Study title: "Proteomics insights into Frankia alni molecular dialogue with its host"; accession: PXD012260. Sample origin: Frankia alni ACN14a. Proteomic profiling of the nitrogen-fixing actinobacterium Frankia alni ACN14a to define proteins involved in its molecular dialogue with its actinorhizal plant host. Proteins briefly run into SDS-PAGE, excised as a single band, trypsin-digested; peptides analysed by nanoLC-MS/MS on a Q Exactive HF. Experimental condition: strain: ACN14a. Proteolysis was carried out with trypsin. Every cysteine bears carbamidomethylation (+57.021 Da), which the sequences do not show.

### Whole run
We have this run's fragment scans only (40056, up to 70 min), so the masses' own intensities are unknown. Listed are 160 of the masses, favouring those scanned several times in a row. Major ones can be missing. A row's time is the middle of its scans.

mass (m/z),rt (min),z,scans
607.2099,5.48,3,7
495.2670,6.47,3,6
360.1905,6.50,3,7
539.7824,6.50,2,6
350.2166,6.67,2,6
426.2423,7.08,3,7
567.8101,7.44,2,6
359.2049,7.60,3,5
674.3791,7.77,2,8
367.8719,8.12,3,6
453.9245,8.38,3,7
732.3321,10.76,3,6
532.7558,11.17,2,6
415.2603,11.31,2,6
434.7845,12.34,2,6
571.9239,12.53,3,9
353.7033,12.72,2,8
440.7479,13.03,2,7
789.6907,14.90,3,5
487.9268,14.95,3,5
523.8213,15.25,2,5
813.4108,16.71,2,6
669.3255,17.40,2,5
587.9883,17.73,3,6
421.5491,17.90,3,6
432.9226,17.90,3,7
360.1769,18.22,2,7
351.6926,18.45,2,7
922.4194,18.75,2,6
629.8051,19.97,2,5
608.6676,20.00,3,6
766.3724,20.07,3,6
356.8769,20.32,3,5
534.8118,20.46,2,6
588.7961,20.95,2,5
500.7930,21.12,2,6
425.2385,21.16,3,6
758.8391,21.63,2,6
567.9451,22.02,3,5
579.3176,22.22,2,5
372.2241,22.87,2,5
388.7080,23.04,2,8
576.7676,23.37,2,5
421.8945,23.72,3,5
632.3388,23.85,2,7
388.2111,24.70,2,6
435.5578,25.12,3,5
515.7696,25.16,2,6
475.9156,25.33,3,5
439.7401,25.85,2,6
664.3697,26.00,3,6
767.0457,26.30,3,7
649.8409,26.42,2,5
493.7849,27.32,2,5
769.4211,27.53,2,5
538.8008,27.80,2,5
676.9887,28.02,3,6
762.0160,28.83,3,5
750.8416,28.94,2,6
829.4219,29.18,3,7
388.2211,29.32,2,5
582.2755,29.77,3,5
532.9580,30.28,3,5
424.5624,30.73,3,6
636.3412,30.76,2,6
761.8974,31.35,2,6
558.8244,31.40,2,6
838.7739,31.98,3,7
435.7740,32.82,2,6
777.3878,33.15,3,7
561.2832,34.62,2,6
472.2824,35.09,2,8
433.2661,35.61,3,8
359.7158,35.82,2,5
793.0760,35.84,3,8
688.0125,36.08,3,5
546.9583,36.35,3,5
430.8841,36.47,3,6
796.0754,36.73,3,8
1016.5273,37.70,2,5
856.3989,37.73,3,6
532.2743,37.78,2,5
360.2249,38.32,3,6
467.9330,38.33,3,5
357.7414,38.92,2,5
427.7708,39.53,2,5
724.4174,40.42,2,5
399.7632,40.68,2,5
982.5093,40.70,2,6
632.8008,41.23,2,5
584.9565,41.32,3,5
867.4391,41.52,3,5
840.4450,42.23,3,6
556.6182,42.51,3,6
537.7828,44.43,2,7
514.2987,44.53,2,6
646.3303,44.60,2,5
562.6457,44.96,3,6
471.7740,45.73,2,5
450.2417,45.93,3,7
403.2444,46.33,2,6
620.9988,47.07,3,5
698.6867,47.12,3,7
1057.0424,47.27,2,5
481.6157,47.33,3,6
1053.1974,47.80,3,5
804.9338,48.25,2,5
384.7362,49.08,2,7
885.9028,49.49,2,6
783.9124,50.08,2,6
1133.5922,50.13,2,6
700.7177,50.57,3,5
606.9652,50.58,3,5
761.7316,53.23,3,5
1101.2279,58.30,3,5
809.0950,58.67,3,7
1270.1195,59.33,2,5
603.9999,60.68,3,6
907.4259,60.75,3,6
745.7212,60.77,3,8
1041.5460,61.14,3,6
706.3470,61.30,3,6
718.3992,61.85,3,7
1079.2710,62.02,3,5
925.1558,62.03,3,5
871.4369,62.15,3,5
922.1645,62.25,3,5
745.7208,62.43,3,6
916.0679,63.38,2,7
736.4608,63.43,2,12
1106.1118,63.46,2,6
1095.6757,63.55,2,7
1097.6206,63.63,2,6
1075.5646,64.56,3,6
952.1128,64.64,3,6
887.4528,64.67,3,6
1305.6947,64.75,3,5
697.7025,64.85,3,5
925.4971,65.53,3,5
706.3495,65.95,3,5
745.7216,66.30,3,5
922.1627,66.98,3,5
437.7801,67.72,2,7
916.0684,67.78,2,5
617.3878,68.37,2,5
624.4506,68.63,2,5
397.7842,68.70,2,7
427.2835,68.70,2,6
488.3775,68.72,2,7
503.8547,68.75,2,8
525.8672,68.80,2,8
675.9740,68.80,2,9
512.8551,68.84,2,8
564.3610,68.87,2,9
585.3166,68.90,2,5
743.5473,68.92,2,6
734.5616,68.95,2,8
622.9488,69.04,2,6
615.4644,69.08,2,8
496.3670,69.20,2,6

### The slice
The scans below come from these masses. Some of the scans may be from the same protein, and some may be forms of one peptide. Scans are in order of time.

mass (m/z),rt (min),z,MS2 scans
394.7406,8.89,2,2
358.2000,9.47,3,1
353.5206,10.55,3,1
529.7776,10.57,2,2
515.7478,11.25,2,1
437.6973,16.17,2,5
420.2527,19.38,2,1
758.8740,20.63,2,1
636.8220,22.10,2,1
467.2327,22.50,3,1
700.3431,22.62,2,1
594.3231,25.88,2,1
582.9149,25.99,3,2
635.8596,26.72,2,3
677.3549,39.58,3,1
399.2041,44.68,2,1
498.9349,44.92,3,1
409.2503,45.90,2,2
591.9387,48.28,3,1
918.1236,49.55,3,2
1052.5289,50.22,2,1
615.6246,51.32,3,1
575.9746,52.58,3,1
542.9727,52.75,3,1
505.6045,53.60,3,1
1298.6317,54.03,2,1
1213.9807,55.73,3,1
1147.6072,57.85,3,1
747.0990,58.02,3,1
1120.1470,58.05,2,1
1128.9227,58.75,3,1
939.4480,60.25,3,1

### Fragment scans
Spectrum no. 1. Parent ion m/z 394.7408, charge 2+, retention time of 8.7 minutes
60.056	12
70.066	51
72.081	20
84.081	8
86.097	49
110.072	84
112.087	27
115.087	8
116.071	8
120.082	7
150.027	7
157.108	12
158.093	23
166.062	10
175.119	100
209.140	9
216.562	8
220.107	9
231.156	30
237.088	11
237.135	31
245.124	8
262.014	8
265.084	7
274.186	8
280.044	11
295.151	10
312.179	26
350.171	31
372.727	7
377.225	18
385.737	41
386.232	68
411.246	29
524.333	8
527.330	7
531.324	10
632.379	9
Explained peaks: 72.081 is imm(V) | 86.097 is imm(L/I) | 112.087 is imm(R-NH3) | 157.108 is y_1-H2O | 158.093 is y_1-NH3 | 175.119 is y_1 | 245.124 is y_2-NH3 | 385.737 is precursor-H2O++ | 386.232 is precursor-NH3++ | 527.330 is b_5 | 632.379 is y_6
Likeliest peptide: RVTGISR, 0.30; else RTGIVSR, 0.25
Another sequence also explains some of the peaks.

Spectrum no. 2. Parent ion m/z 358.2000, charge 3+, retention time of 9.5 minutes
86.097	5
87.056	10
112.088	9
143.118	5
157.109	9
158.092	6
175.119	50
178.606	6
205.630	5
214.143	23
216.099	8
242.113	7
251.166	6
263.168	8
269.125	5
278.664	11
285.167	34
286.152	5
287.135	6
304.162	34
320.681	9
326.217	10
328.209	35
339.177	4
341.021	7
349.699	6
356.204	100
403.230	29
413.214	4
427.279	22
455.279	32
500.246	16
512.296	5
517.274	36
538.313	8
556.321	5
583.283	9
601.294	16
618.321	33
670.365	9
Explained peaks: 87.056 is imm(N) | 112.088 is imm(R-NH3) | 157.109 is y_1-H2O | 158.092 is y_1-NH3 | 175.119 is y_1 | 178.606 is b_3++ | 216.099 is int. TN | 278.664 is b_5++ | 285.167 is b_2 | 286.152 is y_2-H2O | 287.135 is y_2-NH3 | 304.162 is y_2 | 328.209 is a_3 | 339.177 is b_3-NH3 | 356.204 is b_3 | 403.230 is y_3 | 500.246 is y_4-NH3 | 517.274 is y_4 | 538.313 is b_5-H2O | 556.321 is b_5 | 601.294 is y_5-NH3 | 618.321 is y_5 | 670.365 is b_6
Likeliest peptide: RQAVTNVER, 0.99

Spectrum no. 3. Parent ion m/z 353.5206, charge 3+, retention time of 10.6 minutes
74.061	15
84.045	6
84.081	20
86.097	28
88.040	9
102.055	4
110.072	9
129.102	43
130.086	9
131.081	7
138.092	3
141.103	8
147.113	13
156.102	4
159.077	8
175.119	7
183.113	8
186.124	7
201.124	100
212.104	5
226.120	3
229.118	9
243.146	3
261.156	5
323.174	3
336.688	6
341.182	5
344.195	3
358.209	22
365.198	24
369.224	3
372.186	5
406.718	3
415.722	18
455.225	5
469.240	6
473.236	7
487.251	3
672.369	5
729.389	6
Explained peaks: 74.061 is y_1++ | 84.045 is imm(E-H2O) | 84.081 is imm(K-NH3) | 86.097 is imm(L/I) | 88.040 is a_1 | 102.055 is imm(E) | 129.102 is y_1-H2O | 130.086 is y_1-NH3 | 131.081 is y_2++ | 147.113 is y_1 | 159.077 is int. TG | 186.124 is int. GK | 201.124 is a_2 | 212.104 is int. PN | 229.118 is b_2 | 243.146 is y_2-H2O | 261.156 is y_2 | 336.688 is y_6++ | 341.182 is y_3-NH3 | 344.195 is int. TGGK | 358.209 is y_3 | 365.198 is y_7++ | 372.186 is int. GGKE | 406.718 is y_8-H2O++ | 415.722 is y_8++ | 469.240 is y_4-H2O | 487.251 is y_4 | 672.369 is y_6 | 729.389 is y_7
Likeliest peptide: DLTGGKEPNK, 0.99

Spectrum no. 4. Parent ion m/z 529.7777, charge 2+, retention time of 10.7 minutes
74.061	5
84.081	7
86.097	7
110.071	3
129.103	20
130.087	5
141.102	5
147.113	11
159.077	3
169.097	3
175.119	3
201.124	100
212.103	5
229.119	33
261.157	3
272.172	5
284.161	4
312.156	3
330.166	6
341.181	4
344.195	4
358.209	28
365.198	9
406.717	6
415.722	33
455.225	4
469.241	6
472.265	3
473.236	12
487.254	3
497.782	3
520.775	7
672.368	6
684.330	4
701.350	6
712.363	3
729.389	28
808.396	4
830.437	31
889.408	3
Same neutral mass as scan 3, in a different charge state and at about the same time. Recurring here: that scan's y_1, y_2, y_3, y_4, y_6, y_7, y_7++ and y_8++.
Explained peaks: 74.061 is imm(T) | 84.081 is imm(K-NH3) | 86.097 is imm(L/I) | 129.103 is y_1-H2O | 130.087 is y_1-NH3 | 147.113 is y_1 | 159.077 is int. TG | 201.124 is a_2 | 212.103 is int. PN | 229.119 is b_2 | 261.157 is y_2 | 312.156 is b_3-H2O | 330.166 is b_3 | 341.181 is y_3-NH3 | 344.195 is int. TGGK | 358.209 is y_3 | 365.198 is y_7++ | 406.717 is y_8-H2O++ | 415.722 is y_8++ | 469.241 is y_4-H2O | 472.265 is y_9++ | 487.254 is y_4 | 520.775 is precursor-H2O++ | 672.368 is y_6 | 701.350 is b_7 | 712.363 is y_7-NH3 | 729.389 is y_7 | 830.437 is y_8
Likeliest peptide: DLTGGKEPNK, 0.99

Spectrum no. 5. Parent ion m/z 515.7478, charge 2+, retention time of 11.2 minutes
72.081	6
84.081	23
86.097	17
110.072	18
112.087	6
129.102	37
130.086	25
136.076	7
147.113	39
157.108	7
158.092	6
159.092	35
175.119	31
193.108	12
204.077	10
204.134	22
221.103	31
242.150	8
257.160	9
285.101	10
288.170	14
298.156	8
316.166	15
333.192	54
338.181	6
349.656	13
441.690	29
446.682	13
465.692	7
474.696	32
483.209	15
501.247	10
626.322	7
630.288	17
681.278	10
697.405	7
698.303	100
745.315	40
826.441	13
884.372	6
Explained peaks: 84.081 is imm(K-NH3) | 110.072 is imm(H) | 112.087 is imm(R-NH3) | 129.102 is y_1-H2O | 130.086 is y_1-NH3 | 147.113 is y_1 | 159.092 is imm(W) | 316.166 is y_2-NH3 | 333.192 is y_2 | 349.656 is b_6++ | 681.278 is b_6-NH3 | 698.303 is b_6
Likeliest peptide: RHMGTDWK, 0.90

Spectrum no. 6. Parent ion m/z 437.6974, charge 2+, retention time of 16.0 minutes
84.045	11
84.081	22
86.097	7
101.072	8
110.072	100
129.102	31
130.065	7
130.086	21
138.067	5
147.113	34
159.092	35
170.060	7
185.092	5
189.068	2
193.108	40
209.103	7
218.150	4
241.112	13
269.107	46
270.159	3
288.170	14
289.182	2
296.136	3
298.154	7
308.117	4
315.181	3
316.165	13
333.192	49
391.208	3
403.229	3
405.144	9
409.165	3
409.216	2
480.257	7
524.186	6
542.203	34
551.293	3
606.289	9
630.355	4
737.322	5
Relative to scan 5, the neutral mass is about 156.10 Da lighter. The peaks in common include scan 5's y_1 and y_2. Shifted by that mass: scan 5's b_6 to 542.203 (b_5 here).
Explained peaks: 84.081 is imm(K-NH3) | 110.072 is imm(H) | 129.102 is y_1-H2O | 130.086 is y_1-NH3 | 147.113 is y_1 | 159.092 is imm(W) | 189.068 is int. MG | 241.112 is a_2 | 269.107 is b_2 | 308.117 is b_3-H2O | 315.181 is y_2-H2O | 316.165 is y_2-NH3 | 333.192 is y_2 | 405.144 is int. MGTD | 409.165 is b_4-H2O | 542.203 is b_5 | 606.289 is y_5 | 737.322 is y_6
Likeliest peptide: HMGTDWK, 0.99

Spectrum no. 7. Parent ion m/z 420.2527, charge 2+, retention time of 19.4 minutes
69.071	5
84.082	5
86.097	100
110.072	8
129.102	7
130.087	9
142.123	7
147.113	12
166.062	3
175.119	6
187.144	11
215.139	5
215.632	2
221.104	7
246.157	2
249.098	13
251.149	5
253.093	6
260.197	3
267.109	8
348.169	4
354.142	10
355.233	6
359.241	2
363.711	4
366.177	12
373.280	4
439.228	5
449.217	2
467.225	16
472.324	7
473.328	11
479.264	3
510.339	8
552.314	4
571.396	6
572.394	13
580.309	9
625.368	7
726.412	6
Explained peaks: 84.082 is imm(K-NH3) | 86.097 is imm(L/I) | 110.072 is imm(H) | 129.102 is y_1-H2O | 130.087 is y_1-NH3 | 147.113 is y_1 | 187.144 is a_2 | 215.139 is b_2 | 251.149 is int. HL | 253.093 is int. DH | 260.197 is y_2 | 354.142 is int. TDH | 363.711 is y_6++ | 373.280 is y_3 | 439.228 is a_4 | 449.217 is b_4-H2O | 467.225 is b_4 | 510.339 is y_4 | 552.314 is a_5 | 580.309 is b_5 | 625.368 is y_5 | 726.412 is y_6
Likeliest peptide: ITDHLIK, 0.99
Looks chimeric with: EHVLLAR, 2+, precursor 419.25. Ions: 175.119 is y_1 | 246.157 is y_2 | 267.109 is b_2 | 359.241 is y_3 | 366.177 is b_3 | 472.324 is y_4 | 479.264 is b_4 | 571.396 is y_5

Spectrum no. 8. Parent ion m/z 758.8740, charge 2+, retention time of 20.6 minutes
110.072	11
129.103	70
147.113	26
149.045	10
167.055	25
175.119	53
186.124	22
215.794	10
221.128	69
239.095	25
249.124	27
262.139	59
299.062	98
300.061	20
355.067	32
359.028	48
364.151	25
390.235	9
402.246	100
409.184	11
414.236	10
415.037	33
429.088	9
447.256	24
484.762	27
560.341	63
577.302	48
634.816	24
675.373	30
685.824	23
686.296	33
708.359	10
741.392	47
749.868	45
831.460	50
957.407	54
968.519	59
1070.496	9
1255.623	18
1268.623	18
Explained peaks: 110.072 is imm(H) | 129.103 is y_1-H2O | 147.113 is y_1 | 186.124 is int. GK | 221.128 is a_2 | 249.124 is b_2 | 262.139 is y_2 | 364.151 is b_3 | 390.235 is y_3 | 409.184 is int. HGVD | 414.236 is int. DLGK | 447.256 is y_4 | 484.762 is y_9++ | 560.341 is y_5 | 577.302 is y_11++ | 634.816 is y_12++ | 675.373 is y_6 | 685.824 is b_13++ | 686.296 is b_6 | 708.359 is y_13++ | 749.868 is precursor-H2O++ | 831.460 is y_8 | 957.407 is b_9 | 968.519 is y_9 | 1070.496 is b_10 | 1255.623 is b_12 | 1268.623 is y_12
Likeliest peptide: TFN(+0.98)GQHGVDLGKDK, 0.99

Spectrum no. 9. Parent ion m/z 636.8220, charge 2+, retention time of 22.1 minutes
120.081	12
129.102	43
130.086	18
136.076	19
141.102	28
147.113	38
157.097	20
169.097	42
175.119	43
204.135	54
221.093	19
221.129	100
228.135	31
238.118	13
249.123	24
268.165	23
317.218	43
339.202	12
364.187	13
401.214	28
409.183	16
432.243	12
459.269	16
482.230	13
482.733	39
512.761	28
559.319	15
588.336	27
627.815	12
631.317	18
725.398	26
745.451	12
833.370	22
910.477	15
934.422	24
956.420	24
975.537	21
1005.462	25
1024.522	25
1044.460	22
Compared with scan 8, the neutral mass is about 244.10 Da lighter. The peaks in common include that scan's b_2 and y_1. Shifted by that mass, divided by the ion's charge: scan 8's y_12 to 1024.522 (y_10 here), y_12++ to 512.761 (y_10++ here).
Explained peaks: 120.081 is imm(F) | 129.102 is y_1-H2O | 130.086 is y_1-NH3 | 147.113 is y_1 | 157.097 is int. GV | 204.135 is y_2 | 221.129 is a_2 | 249.123 is b_2 | 317.218 is y_3 | 409.183 is int. HGVD | 432.243 is y_4 | 512.761 is y_10++ | 588.336 is y_6 | 627.815 is precursor-H2O++ | 725.398 is y_7 | 910.477 is y_9 | 956.420 is b_9 | 1024.522 is y_10
Likeliest peptide: TFNGQHGVDLGK, 0.99

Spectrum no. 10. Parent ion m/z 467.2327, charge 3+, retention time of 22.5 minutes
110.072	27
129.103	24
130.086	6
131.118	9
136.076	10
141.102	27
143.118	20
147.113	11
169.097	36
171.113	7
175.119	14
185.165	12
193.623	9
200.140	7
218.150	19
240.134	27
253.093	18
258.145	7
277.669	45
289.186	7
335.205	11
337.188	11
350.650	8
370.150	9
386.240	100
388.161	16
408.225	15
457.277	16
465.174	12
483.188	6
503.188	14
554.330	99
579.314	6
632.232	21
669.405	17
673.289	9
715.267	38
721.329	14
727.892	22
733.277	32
Explained peaks: 110.072 is imm(H) | 129.103 is y_1-H2O | 130.086 is y_1-NH3 | 136.076 is imm(Y) | 141.102 is int. PA-CO | 147.113 is y_1 | 169.097 is int. PA | 193.623 is y_4++ | 200.140 is y_2-H2O | 218.150 is y_2 | 240.134 is int. APA | 253.093 is int. HD | 277.669 is y_6++ | 289.186 is y_3 | 337.188 is int. PAPA | 370.150 is b_3-H2O | 386.240 is y_4 | 388.161 is b_3 | 408.225 is int. PAPAA | 457.277 is y_5 | 503.188 is b_4 | 554.330 is y_6 | 632.232 is b_5 | 715.267 is b_6-H2O | 733.277 is b_6
Likeliest peptide: SYHDETLPAPAAK, 0.99

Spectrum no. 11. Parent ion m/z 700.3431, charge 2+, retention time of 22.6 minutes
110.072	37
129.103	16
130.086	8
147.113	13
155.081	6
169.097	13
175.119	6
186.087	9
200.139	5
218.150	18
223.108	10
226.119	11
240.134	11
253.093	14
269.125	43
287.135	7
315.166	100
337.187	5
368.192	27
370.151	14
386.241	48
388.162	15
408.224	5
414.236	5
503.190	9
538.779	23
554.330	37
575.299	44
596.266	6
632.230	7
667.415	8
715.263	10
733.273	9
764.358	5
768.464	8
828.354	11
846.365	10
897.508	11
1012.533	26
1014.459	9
The same neutral mass as scan 10, in a different charge state and at about the same time. Shared peaks include scan 10's b_3, b_4, b_5, b_6, y_1, y_2, y_4 and y_6.
Explained peaks: 110.072 is imm(H) | 129.103 is y_1-H2O | 130.086 is y_1-NH3 | 147.113 is y_1 | 169.097 is int. PA | 200.139 is y_2-H2O | 218.150 is y_2 | 223.108 is a_2 | 240.134 is int. APA | 253.093 is int. HD | 337.187 is int. PAPA | 370.151 is b_3-H2O | 386.241 is y_4 | 388.162 is b_3 | 408.224 is int. PAPAA | 503.190 is b_4 | 554.330 is y_6 | 575.299 is y_11++ | 632.230 is b_5 | 667.415 is y_7 | 715.263 is b_6-H2O | 733.273 is b_6 | 768.464 is y_8 | 828.354 is b_7-H2O | 846.365 is b_7 | 897.508 is y_9 | 1012.533 is y_10 | 1014.459 is b_9
Likeliest peptide: SYHDETLPAPAAK, 0.99

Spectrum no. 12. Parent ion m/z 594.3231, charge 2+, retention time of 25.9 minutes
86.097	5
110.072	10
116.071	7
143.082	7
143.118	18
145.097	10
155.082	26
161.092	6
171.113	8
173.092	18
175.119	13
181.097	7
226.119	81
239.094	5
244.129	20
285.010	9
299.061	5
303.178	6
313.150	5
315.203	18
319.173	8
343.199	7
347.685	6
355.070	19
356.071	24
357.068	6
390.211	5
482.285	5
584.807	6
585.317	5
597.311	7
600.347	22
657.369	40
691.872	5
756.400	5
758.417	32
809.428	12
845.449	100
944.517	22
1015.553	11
Explained peaks: 86.097 is imm(L/I) | 143.118 is int. AV-CO | 145.097 is a_2 | 155.082 is b_2-H2O | 171.113 is int. AV | 173.092 is b_2 | 175.119 is y_1 | 226.119 is b_3-H2O | 244.129 is b_3 | 315.203 is a_4 | 319.173 is y_3 | 343.199 is b_4 | 390.211 is y_4 | 585.317 is precursor-H2O++ | 600.347 is y_6 | 657.369 is y_7 | 758.417 is y_8 | 845.449 is y_9 | 944.517 is y_10 | 1015.553 is y_11
Likeliest peptide: ATAVSTGPLAGSR, 0.99

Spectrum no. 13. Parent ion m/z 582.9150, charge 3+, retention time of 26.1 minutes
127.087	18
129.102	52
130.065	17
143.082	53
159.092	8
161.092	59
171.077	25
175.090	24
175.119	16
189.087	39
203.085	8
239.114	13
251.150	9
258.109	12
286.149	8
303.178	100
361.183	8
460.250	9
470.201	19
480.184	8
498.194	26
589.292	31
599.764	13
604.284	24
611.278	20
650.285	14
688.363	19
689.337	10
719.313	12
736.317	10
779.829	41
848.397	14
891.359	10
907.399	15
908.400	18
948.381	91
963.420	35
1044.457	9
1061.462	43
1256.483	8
Explained peaks: 159.092 is imm(W) | 161.092 is a_2 | 171.077 is b_2-H2O | 175.119 is y_1 | 189.087 is b_2 | 239.114 is int. TH | 251.150 is int. HL | 258.109 is b_3-H2O | 286.149 is y_2-NH3 | 303.178 is y_2 | 599.764 is y_10++ | 604.284 is y_4 | 650.285 is y_11++ | 719.313 is y_5 | 736.317 is y_13++ | 779.829 is y_14++ | 891.359 is y_7 | 948.381 is y_8 | 1061.462 is y_9
Likeliest peptide: STSGDTHLGGDDWDQR, 0.99

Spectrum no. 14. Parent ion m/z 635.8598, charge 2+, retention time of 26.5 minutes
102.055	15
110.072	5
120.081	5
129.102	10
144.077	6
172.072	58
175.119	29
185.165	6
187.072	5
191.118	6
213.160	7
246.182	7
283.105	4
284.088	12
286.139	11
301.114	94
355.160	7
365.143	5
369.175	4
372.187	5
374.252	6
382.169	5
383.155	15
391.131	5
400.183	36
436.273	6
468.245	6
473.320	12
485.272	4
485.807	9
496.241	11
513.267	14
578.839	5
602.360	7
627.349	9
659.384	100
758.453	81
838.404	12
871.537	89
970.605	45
Explained peaks: 102.055 is imm(E) | 144.077 is a_2 | 172.072 is b_2 | 175.119 is y_1 | 185.165 is int. VL-CO | 187.072 is int. GE | 213.160 is int. VL | 283.105 is b_3-H2O | 284.088 is b_3-NH3 | 286.139 is int. GEV | 301.114 is b_3 | 372.187 is a_4 | 374.252 is y_3 | 382.169 is b_4-H2O | 383.155 is b_4-NH3 | 400.183 is b_4 | 436.273 is y_8++ | 473.320 is y_4 | 485.272 is a_5 | 485.807 is y_9++ | 496.241 is b_5-NH3 | 513.267 is b_5 | 578.839 is y_11++ | 602.360 is y_5 | 627.349 is precursor-NH3++ | 659.384 is y_6 | 758.453 is y_7 | 871.537 is y_8 | 970.605 is y_9
Likeliest peptide: NGEVLVGEVAKR, 0.99

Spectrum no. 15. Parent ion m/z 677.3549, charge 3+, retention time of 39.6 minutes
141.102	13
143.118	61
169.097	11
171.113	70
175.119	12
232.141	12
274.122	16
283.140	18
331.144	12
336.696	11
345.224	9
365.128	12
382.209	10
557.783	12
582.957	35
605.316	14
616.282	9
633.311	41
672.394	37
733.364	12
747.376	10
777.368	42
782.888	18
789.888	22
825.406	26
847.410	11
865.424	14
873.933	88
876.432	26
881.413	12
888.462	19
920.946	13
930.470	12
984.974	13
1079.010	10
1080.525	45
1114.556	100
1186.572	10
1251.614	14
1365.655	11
Explained peaks: 141.102 is int. PA-CO | 143.118 is a_2 | 169.097 is int. PA | 171.113 is b_2 | 175.119 is y_1 | 232.141 is y_2 | 283.140 is int. PAN | 336.696 is y_6++ | 345.224 is y_3 | 382.209 is int. PANV | 557.783 is y_10++ | 582.957 is y_16+++ | 633.311 is int. PANVNH | 789.888 is y_14++ | 825.406 is y_15++ | 865.424 is y_16-NH3++ | 873.933 is y_16++ | 888.462 is y_8 | 930.470 is y_17++ | 1114.556 is y_10 | 1251.614 is y_11 | 1365.655 is y_12
Likeliest peptide: AVLPANVNHPESEPMVIGR, 0.99

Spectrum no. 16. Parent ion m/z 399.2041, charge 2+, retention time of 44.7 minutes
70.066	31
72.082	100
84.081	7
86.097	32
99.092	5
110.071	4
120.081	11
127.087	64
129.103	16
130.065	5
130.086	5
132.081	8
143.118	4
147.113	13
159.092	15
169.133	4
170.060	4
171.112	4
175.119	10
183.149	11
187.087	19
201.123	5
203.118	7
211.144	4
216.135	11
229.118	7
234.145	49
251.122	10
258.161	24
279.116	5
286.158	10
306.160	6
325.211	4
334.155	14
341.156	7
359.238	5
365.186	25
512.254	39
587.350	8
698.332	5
Explained peaks: nothing assigned
Likeliest peptide: none found

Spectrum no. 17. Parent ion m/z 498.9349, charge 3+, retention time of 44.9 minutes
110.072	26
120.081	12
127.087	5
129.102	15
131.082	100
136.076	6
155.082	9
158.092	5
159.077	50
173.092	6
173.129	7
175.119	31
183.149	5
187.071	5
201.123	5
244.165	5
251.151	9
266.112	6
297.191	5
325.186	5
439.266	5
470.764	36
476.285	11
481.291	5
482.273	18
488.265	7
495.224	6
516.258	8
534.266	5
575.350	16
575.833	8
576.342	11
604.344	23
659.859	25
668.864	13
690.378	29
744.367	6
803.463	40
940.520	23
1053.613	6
Explained peaks: 110.072 is imm(H) | 127.087 is int. GP-CO | 131.082 is a_2 | 155.082 is int. GP | 158.092 is y_1-NH3 | 159.077 is b_2 | 173.129 is int. SL-CO | 175.119 is y_1 | 187.071 is int. EG | 201.123 is int. SL | 251.151 is int. LH | 470.764 is y_8++ | 476.285 is y_4 | 575.350 is y_5 | 575.833 is y_10++ | 604.344 is y_11++ | 659.859 is y_12-H2O++ | 668.864 is y_12++ | 690.378 is y_6 | 803.463 is y_7 | 940.520 is y_8 | 1053.613 is y_9
Likeliest peptide: SAEGPLHLDVSLTR, 0.99

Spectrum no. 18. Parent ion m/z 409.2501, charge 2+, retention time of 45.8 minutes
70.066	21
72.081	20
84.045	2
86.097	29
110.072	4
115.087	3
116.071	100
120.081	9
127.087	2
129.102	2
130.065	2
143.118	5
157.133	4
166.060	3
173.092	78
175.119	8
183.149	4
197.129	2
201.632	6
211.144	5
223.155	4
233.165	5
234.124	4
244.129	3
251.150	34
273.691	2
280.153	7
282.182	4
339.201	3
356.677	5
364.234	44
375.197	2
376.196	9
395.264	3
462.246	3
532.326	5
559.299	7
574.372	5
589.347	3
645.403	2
Explained peaks: 70.066 is imm(P) | 86.097 is imm(L/I) | 110.072 is imm(H) | 116.071 is y_1 | 173.092 is y_2 | 183.149 is int. LP-CO | 211.144 is int. LP | 223.155 is a_2 | 244.129 is y_3 | 251.150 is b_2 | 282.182 is int. PIA | 339.201 is y_4-H2O | 364.234 is b_3 | 395.264 is int. LPIA | 574.372 is b_5 | 645.403 is b_6
Likeliest peptide: IHLPIAGP, 0.99

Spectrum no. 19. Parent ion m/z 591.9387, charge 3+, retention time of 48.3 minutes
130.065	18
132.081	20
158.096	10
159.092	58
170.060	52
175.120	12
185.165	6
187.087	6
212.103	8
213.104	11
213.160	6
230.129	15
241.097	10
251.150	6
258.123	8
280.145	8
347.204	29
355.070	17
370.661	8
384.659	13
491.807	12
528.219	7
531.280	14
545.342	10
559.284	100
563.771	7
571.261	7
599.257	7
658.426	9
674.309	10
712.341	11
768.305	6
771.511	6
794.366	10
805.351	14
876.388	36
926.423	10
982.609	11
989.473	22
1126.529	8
Explained peaks: 159.092 is imm(W) | 175.120 is y_1 | 230.129 is a_2 | 251.150 is int. HL | 258.123 is b_2 | 280.145 is y_5++ | 347.204 is y_3 | 384.659 is b_6-NH3++ | 528.219 is int. DQFH | 559.284 is y_5 | 563.771 is y_10++ | 599.257 is b_10-H2O++ | 674.309 is y_6 | 768.305 is b_6-NH3 | 794.366 is y_14++ | 805.351 is y_7 | 876.388 is y_8 | 989.473 is y_9 | 1126.529 is y_10
Likeliest peptide: WADQFHLAMDPDTAR, 0.99
Looks chimeric with: TTPNLLTVAVR, 2+, precursor 592.85. Ions: 545.342 is y_5 | 658.426 is y_6 | 771.511 is y_7 | 982.609 is y_9

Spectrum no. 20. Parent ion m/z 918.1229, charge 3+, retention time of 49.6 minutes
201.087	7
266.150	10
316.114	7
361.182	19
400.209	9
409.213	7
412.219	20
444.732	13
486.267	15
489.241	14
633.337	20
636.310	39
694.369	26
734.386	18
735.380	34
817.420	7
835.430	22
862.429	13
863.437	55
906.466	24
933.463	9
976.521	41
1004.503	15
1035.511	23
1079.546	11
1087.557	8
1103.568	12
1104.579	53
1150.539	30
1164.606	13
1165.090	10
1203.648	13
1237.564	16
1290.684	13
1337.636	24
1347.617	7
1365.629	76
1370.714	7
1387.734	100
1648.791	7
Explained peaks: 201.087 is int. AE | 316.114 is int. AED | 361.182 is y_3 | 409.213 is b_7-H2O++ | 412.219 is int. QPSV | 444.732 is b_8-H2O++ | 486.267 is b_4 | 489.241 is y_4 | 633.337 is b_5 | 636.310 is y_5 | 694.369 is y_12++ | 734.386 is b_6 | 735.380 is y_6 | 817.420 is b_7-H2O | 835.430 is b_7 | 863.437 is y_7 | 906.466 is b_8 | 976.521 is y_8 | 1035.511 is b_9 | 1087.557 is y_9-NH3 | 1104.579 is y_9 | 1150.539 is b_10 | 1203.648 is y_10 | 1237.564 is b_11 | 1290.684 is y_11 | 1337.636 is a_12 | 1347.617 is b_12-H2O | 1365.629 is b_12 | 1370.714 is y_12-NH3 | 1387.734 is y_12 | 1648.791 is b_15
Likeliest peptide: RSEIFTTAEDSQPSVQIQVFQGER, 0.99

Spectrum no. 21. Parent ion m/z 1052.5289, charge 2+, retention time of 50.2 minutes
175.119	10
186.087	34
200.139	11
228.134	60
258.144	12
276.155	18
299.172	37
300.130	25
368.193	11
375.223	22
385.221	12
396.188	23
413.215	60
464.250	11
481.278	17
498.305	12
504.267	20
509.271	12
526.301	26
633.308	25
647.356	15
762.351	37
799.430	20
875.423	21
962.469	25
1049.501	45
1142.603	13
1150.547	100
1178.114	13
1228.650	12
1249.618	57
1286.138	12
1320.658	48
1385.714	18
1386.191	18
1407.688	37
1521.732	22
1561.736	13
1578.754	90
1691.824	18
Explained peaks: 186.087 is int. NA | 200.139 is a_2 | 228.134 is b_2 | 258.144 is y_2-H2O | 276.155 is y_2 | 299.172 is b_3 | 300.130 is int. NAN | 375.223 is y_3 | 385.221 is a_4 | 396.188 is b_4-NH3 | 413.215 is b_4 | 498.305 is a_5 | 504.267 is y_4 | 509.271 is b_5-NH3 | 526.301 is b_5 | 633.308 is y_5 | 762.351 is y_6 | 962.469 is y_8 | 1049.501 is y_9 | 1150.547 is y_10 | 1249.618 is y_11 | 1320.658 is y_12 | 1407.688 is y_13 | 1521.732 is y_14 | 1561.736 is y_15-NH3 | 1578.754 is y_15 | 1691.824 is y_16
Likeliest peptide: INANLGNSAVTSSIEEEVEK, 0.99

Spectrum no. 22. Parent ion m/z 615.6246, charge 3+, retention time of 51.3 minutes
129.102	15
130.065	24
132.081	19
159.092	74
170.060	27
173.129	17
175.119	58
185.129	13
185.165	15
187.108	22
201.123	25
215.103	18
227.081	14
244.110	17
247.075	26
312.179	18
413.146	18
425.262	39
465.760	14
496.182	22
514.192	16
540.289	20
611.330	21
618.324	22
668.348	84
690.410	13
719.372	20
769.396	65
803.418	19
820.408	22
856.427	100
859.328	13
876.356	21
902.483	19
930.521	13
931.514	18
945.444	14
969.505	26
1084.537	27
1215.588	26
Explained peaks: 159.092 is imm(W) | 173.129 is int. TV-CO | 175.119 is y_1 | 201.123 is int. TV | 244.110 is b_2 | 247.075 is int. MD | 312.179 is y_2 | 425.262 is y_3 | 540.289 is y_4 | 611.330 is y_5 | 668.348 is y_6 | 769.396 is y_7 | 856.427 is y_8 | 876.356 is b_8 | 969.505 is y_9 | 1084.537 is y_10 | 1215.588 is y_11
Likeliest peptide: WGADTVMDLSTGADIHR, 0.99

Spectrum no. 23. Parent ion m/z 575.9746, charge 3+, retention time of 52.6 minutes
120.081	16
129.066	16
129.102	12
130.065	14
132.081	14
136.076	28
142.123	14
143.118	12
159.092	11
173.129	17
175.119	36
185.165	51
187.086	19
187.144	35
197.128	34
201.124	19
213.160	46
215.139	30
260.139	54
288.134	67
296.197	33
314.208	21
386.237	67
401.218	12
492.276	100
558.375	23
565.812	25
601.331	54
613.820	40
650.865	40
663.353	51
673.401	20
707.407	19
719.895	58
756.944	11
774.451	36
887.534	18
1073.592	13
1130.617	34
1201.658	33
Explained peaks: 159.092 is imm(W) | 175.119 is y_1 | 260.139 is a_2 | 288.134 is b_2 | 386.237 is y_6++ | 401.218 is b_3 | 492.276 is y_8++ | 613.820 is y_11++ | 663.353 is y_12++ | 719.895 is y_13++
Likeliest peptide: TWLVGADPDLRVPMR, 0.90
Looks chimeric with: ITVLVAGGELTDALARK, 3+, precursor 576.34. Ions: 215.139 is b_2 | 314.208 is b_3 | 558.375 is y_5 | 673.401 is y_6 | 774.451 is y_7 | 887.534 is y_8 | 1073.592 is y_10 | 1130.617 is y_11 | 1201.658 is y_12

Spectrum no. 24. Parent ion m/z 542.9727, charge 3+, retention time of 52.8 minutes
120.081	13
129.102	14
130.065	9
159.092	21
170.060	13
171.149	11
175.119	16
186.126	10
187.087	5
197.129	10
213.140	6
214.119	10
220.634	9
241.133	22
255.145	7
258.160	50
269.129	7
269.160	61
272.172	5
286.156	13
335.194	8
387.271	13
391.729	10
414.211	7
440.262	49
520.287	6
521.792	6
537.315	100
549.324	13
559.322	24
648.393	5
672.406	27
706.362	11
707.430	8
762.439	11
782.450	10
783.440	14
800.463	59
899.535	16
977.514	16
Explained peaks: 120.081 is imm(F) | 175.119 is y_1 | 220.634 is y_4++ | 255.145 is y_2-NH3 | 269.160 is y_5++ | 272.172 is y_2 | 440.262 is y_4 | 520.287 is y_5-NH3 | 537.315 is y_5 | 706.362 is b_6 | 977.514 is b_9
Likeliest peptide: KLGMFELTGLPPAPR, 0.99

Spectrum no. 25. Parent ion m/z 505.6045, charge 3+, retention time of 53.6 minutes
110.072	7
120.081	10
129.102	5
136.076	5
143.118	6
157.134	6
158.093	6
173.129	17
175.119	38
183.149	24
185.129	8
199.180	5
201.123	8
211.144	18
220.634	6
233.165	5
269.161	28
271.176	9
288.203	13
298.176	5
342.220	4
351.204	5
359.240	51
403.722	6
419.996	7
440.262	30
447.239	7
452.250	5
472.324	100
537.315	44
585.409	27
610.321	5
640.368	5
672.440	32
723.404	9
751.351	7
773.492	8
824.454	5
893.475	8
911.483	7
Relative to scan 24, this peptide measures about 112.10 Da lighter. The peaks in common include that scan's y_1, y_4, y_4++, y_5 and y_5++.
Explained peaks: 120.081 is imm(F) | 143.118 is a_2 | 158.093 is y_1-NH3 | 175.119 is y_1 | 220.634 is y_4++ | 269.161 is y_5++ | 440.262 is y_4 | 537.315 is y_5
Likeliest peptide: LGM(+15.99)FELTGLPPAPR, 0.60
Looks chimeric with: IPISATGTTSILALR, 3+, precursor 505.30. Ions: 211.144 is b_2 | 288.203 is y_2 | 359.240 is y_3 | 472.324 is y_4 | 585.409 is y_5 | 640.368 is b_7 | 672.440 is y_6 | 773.492 is y_7

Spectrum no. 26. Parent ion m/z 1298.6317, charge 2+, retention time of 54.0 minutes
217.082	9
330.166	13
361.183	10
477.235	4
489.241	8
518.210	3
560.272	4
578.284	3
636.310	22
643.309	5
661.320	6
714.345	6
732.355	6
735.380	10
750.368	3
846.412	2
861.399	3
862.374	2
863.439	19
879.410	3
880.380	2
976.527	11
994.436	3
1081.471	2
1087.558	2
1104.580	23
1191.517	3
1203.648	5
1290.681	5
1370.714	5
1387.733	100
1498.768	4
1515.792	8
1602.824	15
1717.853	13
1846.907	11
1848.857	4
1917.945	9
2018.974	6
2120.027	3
Compared with scan 20, the neutral mass is about 156.10 Da lighter. Recurring here: that scan's y_5, y_6, y_7, y_8, y_9, y_10, y_11 and y_12. Moved by the same mass: that scan's b_4 to 330.166 (b_3 here), b_5 to 477.235 (b_4 here), b_6 to 578.284 (b_5 here), b_8 to 750.368 (b_7 here), b_9 to 879.410 (b_8 here).
Explained peaks: 217.082 is b_2 | 330.166 is b_3 | 361.183 is y_3 | 477.235 is b_4 | 489.241 is y_4 | 560.272 is b_5-H2O | 578.284 is b_5 | 636.310 is y_5 | 661.320 is b_6-H2O | 732.355 is b_7-H2O | 735.380 is y_6 | 750.368 is b_7 | 846.412 is y_7-NH3 | 861.399 is b_8-H2O | 863.439 is y_7 | 879.410 is b_8 | 976.527 is y_8 | 994.436 is b_9 | 1081.471 is b_10 | 1087.558 is y_9-NH3 | 1104.580 is y_9 | 1191.517 is b_11-H2O | 1203.648 is y_10 | 1290.681 is y_11 | 1370.714 is y_12-NH3 | 1387.733 is y_12 | 1498.768 is y_13-NH3 | 1515.792 is y_13 | 1602.824 is y_14 | 1717.853 is y_15 | 1846.907 is y_16 | 1917.945 is y_17 | 2018.974 is y_18 | 2120.027 is y_19
Likeliest peptide: SEIFTTAEDSQPSVQIQVFQGER, 0.99

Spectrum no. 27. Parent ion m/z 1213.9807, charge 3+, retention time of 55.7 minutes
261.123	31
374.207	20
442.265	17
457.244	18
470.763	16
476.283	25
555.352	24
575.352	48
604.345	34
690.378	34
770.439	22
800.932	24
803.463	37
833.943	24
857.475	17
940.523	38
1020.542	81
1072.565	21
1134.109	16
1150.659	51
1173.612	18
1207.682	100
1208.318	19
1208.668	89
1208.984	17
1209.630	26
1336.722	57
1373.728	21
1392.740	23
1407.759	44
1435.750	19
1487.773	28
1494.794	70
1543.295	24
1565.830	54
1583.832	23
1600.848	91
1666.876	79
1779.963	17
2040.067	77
Relative to scan 17, the neutral mass is about 2145.14 Da heavier. Recurring here: that scan's y_4, y_5, y_6, y_7, y_8, y_8++ and y_11++.
Explained peaks: 261.123 is int. PY | 374.207 is int. LPY | 442.265 is b_4 | 470.763 is y_8++ | 476.283 is y_4 | 555.352 is b_5 | 575.352 is y_5 | 604.345 is y_11++ | 690.378 is y_6 | 770.439 is b_7 | 800.932 is b_15++ | 803.463 is y_7 | 833.943 is y_16++ | 857.475 is b_8 | 940.523 is y_8 | 1020.542 is y_19++ | 1072.565 is b_10 | 1134.109 is y_21++ | 1150.659 is y_10 | 1173.612 is b_11 | 1207.682 is y_11 | 1336.722 is y_12 | 1373.728 is b_13 | 1407.759 is y_13 | 1435.750 is y_27++ | 1487.773 is b_14 | 1494.794 is y_14 | 1543.295 is y_29++ | 1565.830 is y_15 | 1583.832 is b_15-NH3 | 1600.848 is b_15 | 1666.876 is y_16 | 1779.963 is y_17 | 2040.067 is y_19
Likeliest peptide: AKIELSQSSQTSINLPYITASAEGPLHLDVSLTR, 0.99

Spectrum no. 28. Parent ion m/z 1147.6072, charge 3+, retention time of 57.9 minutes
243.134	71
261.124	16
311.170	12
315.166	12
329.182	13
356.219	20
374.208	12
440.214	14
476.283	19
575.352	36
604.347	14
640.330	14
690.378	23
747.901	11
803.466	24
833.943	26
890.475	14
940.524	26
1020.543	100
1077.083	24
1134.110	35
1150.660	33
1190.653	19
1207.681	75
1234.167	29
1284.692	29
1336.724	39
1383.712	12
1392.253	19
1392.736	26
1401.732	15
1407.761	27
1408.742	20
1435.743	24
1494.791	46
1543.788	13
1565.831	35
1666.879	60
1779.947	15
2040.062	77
Compared with scan 27, this peptide measures about 199.12 Da lighter. Shared peaks include scan 27's y_15, y_16, y_16++, y_17, y_19, y_19++, y_21++ and y_27++. Moved by the same mass: that scan's b_15 to 1401.732 (b_13 here).
Explained peaks: 243.134 is b_2 | 261.124 is int. PY | 311.170 is int. LSQ-H2O | 315.166 is int. SIN | 329.182 is int. LSQ | 356.219 is b_3 | 374.208 is int. LPY | 476.283 is y_4 | 575.352 is y_5 | 604.347 is y_11++ | 640.330 is b_6-H2O | 690.378 is y_6 | 747.901 is y_14++ | 803.466 is y_7 | 833.943 is y_16++ | 940.524 is y_8 | 1020.543 is y_19++ | 1077.083 is y_20++ | 1134.110 is y_21++ | 1150.660 is y_10 | 1190.653 is y_22++ | 1207.681 is y_11 | 1234.167 is y_23++ | 1284.692 is y_24++ | 1336.724 is y_12 | 1383.712 is b_13-H2O | 1401.732 is b_13 | 1407.761 is y_13 | 1435.743 is y_27++ | 1494.791 is y_14 | 1565.831 is y_15 | 1666.879 is y_16 | 1779.947 is y_17 | 2040.062 is y_19
Likeliest peptide: IELSQSSQTSINLPYITASAEGPLHLDVSLTR, 0.99

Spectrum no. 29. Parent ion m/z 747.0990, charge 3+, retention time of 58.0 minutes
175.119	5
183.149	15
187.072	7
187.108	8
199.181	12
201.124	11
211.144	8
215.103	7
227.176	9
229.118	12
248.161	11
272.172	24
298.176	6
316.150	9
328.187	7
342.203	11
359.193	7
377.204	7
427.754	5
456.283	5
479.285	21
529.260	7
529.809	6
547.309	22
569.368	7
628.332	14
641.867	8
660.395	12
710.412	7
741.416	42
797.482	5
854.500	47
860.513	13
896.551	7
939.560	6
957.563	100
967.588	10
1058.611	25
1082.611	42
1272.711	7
Explained peaks: 183.149 is int. PL-CO | 187.072 is b_2 | 187.108 is int. DV-CO | 199.181 is int. LL-CO | 201.124 is int. VT | 211.144 is int. PL | 215.103 is int. DV | 227.176 is int. LL | 229.118 is int. EV | 248.161 is y_2 | 298.176 is int. VTP | 316.150 is int. DVT | 328.187 is int. DVL | 342.203 is int. LLD | 359.193 is y_3-H2O | 377.204 is y_3 | 427.754 is b_8++ | 456.283 is int. KDVL | 479.285 is y_9++ | 529.260 is b_5 | 529.809 is y_10++ | 547.309 is y_5 | 628.332 is b_6 | 641.867 is b_12++ | 660.395 is y_6 | 741.416 is b_7 | 797.482 is y_15-H2O++ | 854.500 is b_8 | 860.513 is y_8 | 939.560 is y_9-H2O | 957.563 is y_9 | 967.588 is b_9 | 1058.611 is y_10 | 1082.611 is b_10 | 1272.711 is y_12
Likeliest peptide: GEVKDVLLLDVTPLSLGIETK, 0.99

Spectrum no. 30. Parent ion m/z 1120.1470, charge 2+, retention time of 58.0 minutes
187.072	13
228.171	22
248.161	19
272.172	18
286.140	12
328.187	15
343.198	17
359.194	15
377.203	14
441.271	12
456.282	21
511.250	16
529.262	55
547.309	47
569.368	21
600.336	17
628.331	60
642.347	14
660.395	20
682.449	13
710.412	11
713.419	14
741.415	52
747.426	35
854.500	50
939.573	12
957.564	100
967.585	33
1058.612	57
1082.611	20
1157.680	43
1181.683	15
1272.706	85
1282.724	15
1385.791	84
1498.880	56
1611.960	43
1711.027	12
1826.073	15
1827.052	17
The same neutral mass as scan 29, at another charge and at about the same time. Recurring here: scan 29's b_10, y_2, y_3, y_5, y_6, y_9, y_10 and y_12.
Explained peaks: 187.072 is b_2 | 228.171 is int. VK | 248.161 is y_2 | 286.140 is b_3 | 328.187 is int. DVL | 343.198 is int. VKD | 359.194 is y_3-H2O | 377.203 is y_3 | 441.271 is int. DVLL | 456.282 is int. KDVL | 511.250 is b_5-H2O | 529.262 is b_5 | 547.309 is y_5 | 600.336 is a_6 | 628.331 is b_6 | 660.395 is y_6 | 713.419 is a_7 | 741.415 is b_7 | 747.426 is y_7 | 854.500 is b_8 | 957.564 is y_9 | 967.585 is b_9 | 1058.612 is y_10 | 1082.611 is b_10 | 1157.680 is y_11 | 1181.683 is b_11 | 1272.706 is y_12 | 1282.724 is b_12 | 1385.791 is y_13 | 1498.880 is y_14 | 1611.960 is y_15 | 1711.027 is y_16
Likeliest peptide: GEVKDVLLLDVTPLSLGIETK, 0.99

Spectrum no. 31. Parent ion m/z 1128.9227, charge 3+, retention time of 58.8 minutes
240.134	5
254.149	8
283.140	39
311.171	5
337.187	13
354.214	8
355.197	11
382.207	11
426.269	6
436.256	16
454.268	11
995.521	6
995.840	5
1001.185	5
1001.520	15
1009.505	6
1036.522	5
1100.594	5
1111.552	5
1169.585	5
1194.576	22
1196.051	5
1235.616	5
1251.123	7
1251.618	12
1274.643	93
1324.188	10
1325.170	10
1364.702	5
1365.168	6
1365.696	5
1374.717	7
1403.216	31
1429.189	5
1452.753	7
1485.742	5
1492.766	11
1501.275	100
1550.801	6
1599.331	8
Explained peaks: 254.149 is int. PVG | 283.140 is b_3 | 354.214 is a_4 | 355.197 is int. PVGT | 382.207 is b_4 | 454.268 is int. PVGTV | 1009.505 is y_8 | 1169.585 is y_20++ | 1235.616 is y_10 | 1274.643 is y_22++ | 1324.188 is y_23++ | 1365.696 is y_24-H2O++ | 1374.717 is y_24++ | 1403.216 is y_25++ | 1452.753 is y_26++ | 1492.766 is y_27-NH3++ | 1501.275 is y_27++ | 1550.801 is y_28++ | 1599.331 is y_29++
Likeliest peptide: NAPVPVGTVPIYEALEQVGGRPEALTWEAYR via the M+2 peak, 0.90

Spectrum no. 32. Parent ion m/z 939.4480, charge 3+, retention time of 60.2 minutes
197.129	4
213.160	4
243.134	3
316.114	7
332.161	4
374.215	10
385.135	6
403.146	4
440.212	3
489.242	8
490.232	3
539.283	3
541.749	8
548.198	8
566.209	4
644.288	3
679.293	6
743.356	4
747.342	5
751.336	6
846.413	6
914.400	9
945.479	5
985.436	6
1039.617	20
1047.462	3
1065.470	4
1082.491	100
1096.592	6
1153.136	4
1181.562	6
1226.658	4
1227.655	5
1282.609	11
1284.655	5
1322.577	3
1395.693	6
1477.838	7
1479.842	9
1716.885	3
Explained peaks: 197.129 is int. VP | 213.160 is int. VI | 316.114 is b_3 | 332.161 is int. PAY | 374.215 is y_3 | 385.135 is b_4-H2O | 403.146 is b_4 | 489.242 is y_4 | 541.749 is y_9++ | 548.198 is b_5-H2O | 566.209 is b_5 | 679.293 is b_6 | 751.336 is y_6 | 914.400 is y_7 | 985.436 is y_8 | 1047.462 is b_10-H2O | 1065.470 is b_10 | 1082.491 is y_9 | 1181.562 is y_10 | 1282.609 is y_11 | 1322.577 is b_13 | 1395.693 is y_12
Likeliest peptide: DAESYLGETVADAVITVPAYFDDAQR, 0.99

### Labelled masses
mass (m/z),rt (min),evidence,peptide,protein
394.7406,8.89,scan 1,RVTGISR (only a guess),"trpA, if the peptide is right"
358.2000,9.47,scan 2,RQAVTNVER,dnaK
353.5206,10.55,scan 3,DLTGGKEPNK,dnaK
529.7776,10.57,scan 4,DLTGGKEPNK,dnaK
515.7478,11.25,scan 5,RHMGTDWK,dnaK
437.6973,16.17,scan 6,HMGTDWK,dnaK
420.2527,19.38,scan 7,ITDHLIK,dnaK
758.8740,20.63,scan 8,TFN(+0.98)GQHGVDLGKDK,dnaK
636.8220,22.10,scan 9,TFNGQHGVDLGK,dnaK
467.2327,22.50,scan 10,SYHDETLPAPAAK,thiC
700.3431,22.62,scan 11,SYHDETLPAPAAK,thiC
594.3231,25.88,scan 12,ATAVSTGPLAGSR,thiC
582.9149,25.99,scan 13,STSGDTHLGGDDWDQR,dnaK
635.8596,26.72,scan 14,NGEVLVGEVAKR,dnaK
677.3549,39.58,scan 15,AVLPANVNHPESEPMVIGR,thiC
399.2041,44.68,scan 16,unassigned,-
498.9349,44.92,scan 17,SAEGPLHLDVSLTR,dnaK
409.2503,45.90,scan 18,IHLPIAGP,thiC
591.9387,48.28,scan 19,WADQFHLAMDPDTAR,thiC
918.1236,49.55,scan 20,RSEIFTTAEDSQPSVQIQVFQGER,dnaK
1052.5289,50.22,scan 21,INANLGNSAVTSSIEEEVEK,thiC
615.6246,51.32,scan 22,WGADTVMDLSTGADIHR,thiC
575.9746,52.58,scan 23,TWLVGADPDLRVPMR,thiC
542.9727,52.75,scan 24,KLGMFELTGLPPAPR,dnaK
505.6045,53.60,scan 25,LGM(+15.99)FELTGLPPAPR (uncertain),"dnaK, if the peptide is right"
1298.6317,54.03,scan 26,SEIFTTAEDSQPSVQIQVFQGER,dnaK
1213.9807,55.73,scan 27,AKIELSQSSQTSINLPYITASAEGPLHLDVSLTR,dnaK
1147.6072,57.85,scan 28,IELSQSSQTSINLPYITASAEGPLHLDVSLTR,dnaK
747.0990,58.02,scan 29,GEVKDVLLLDVTPLSLGIETK,dnaK
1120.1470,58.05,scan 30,GEVKDVLLLDVTPLSLGIETK,dnaK
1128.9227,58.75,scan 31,NAPVPVGTVPIYEALEQVGGRPEALTWEAYR via the M+2 peak,thiC
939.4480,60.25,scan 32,DAESYLGETVADAVITVPAYFDDAQR,dnaK

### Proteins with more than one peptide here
- Scans 2, 3, 4, 5, 6, 7, 8, 9, 13, 14, 17, 20, 24, 26, 27, 28, 29, 30 and 32: 17 peptides of Chaperone protein DnaK (dnaK, Q0RBC4). These scans cover residues 45-64, 71-78, 102-127, 192-228, 241-274, 327-336, 357-377, 395-418 and 426-440 of its 609 residues. Scan 25 may belong here too.
- Scans 10, 11, 12, 15, 18, 19, 21, 22, 23 and 31: 9 peptides of Phosphomethylpyrimidine synthase (thiC, Q0RSJ3). These scans cover residues 69-81, 83-97, 199-217, 223-242, 249-265, 273-303, 536-563 and 649-656 of its 656 residues.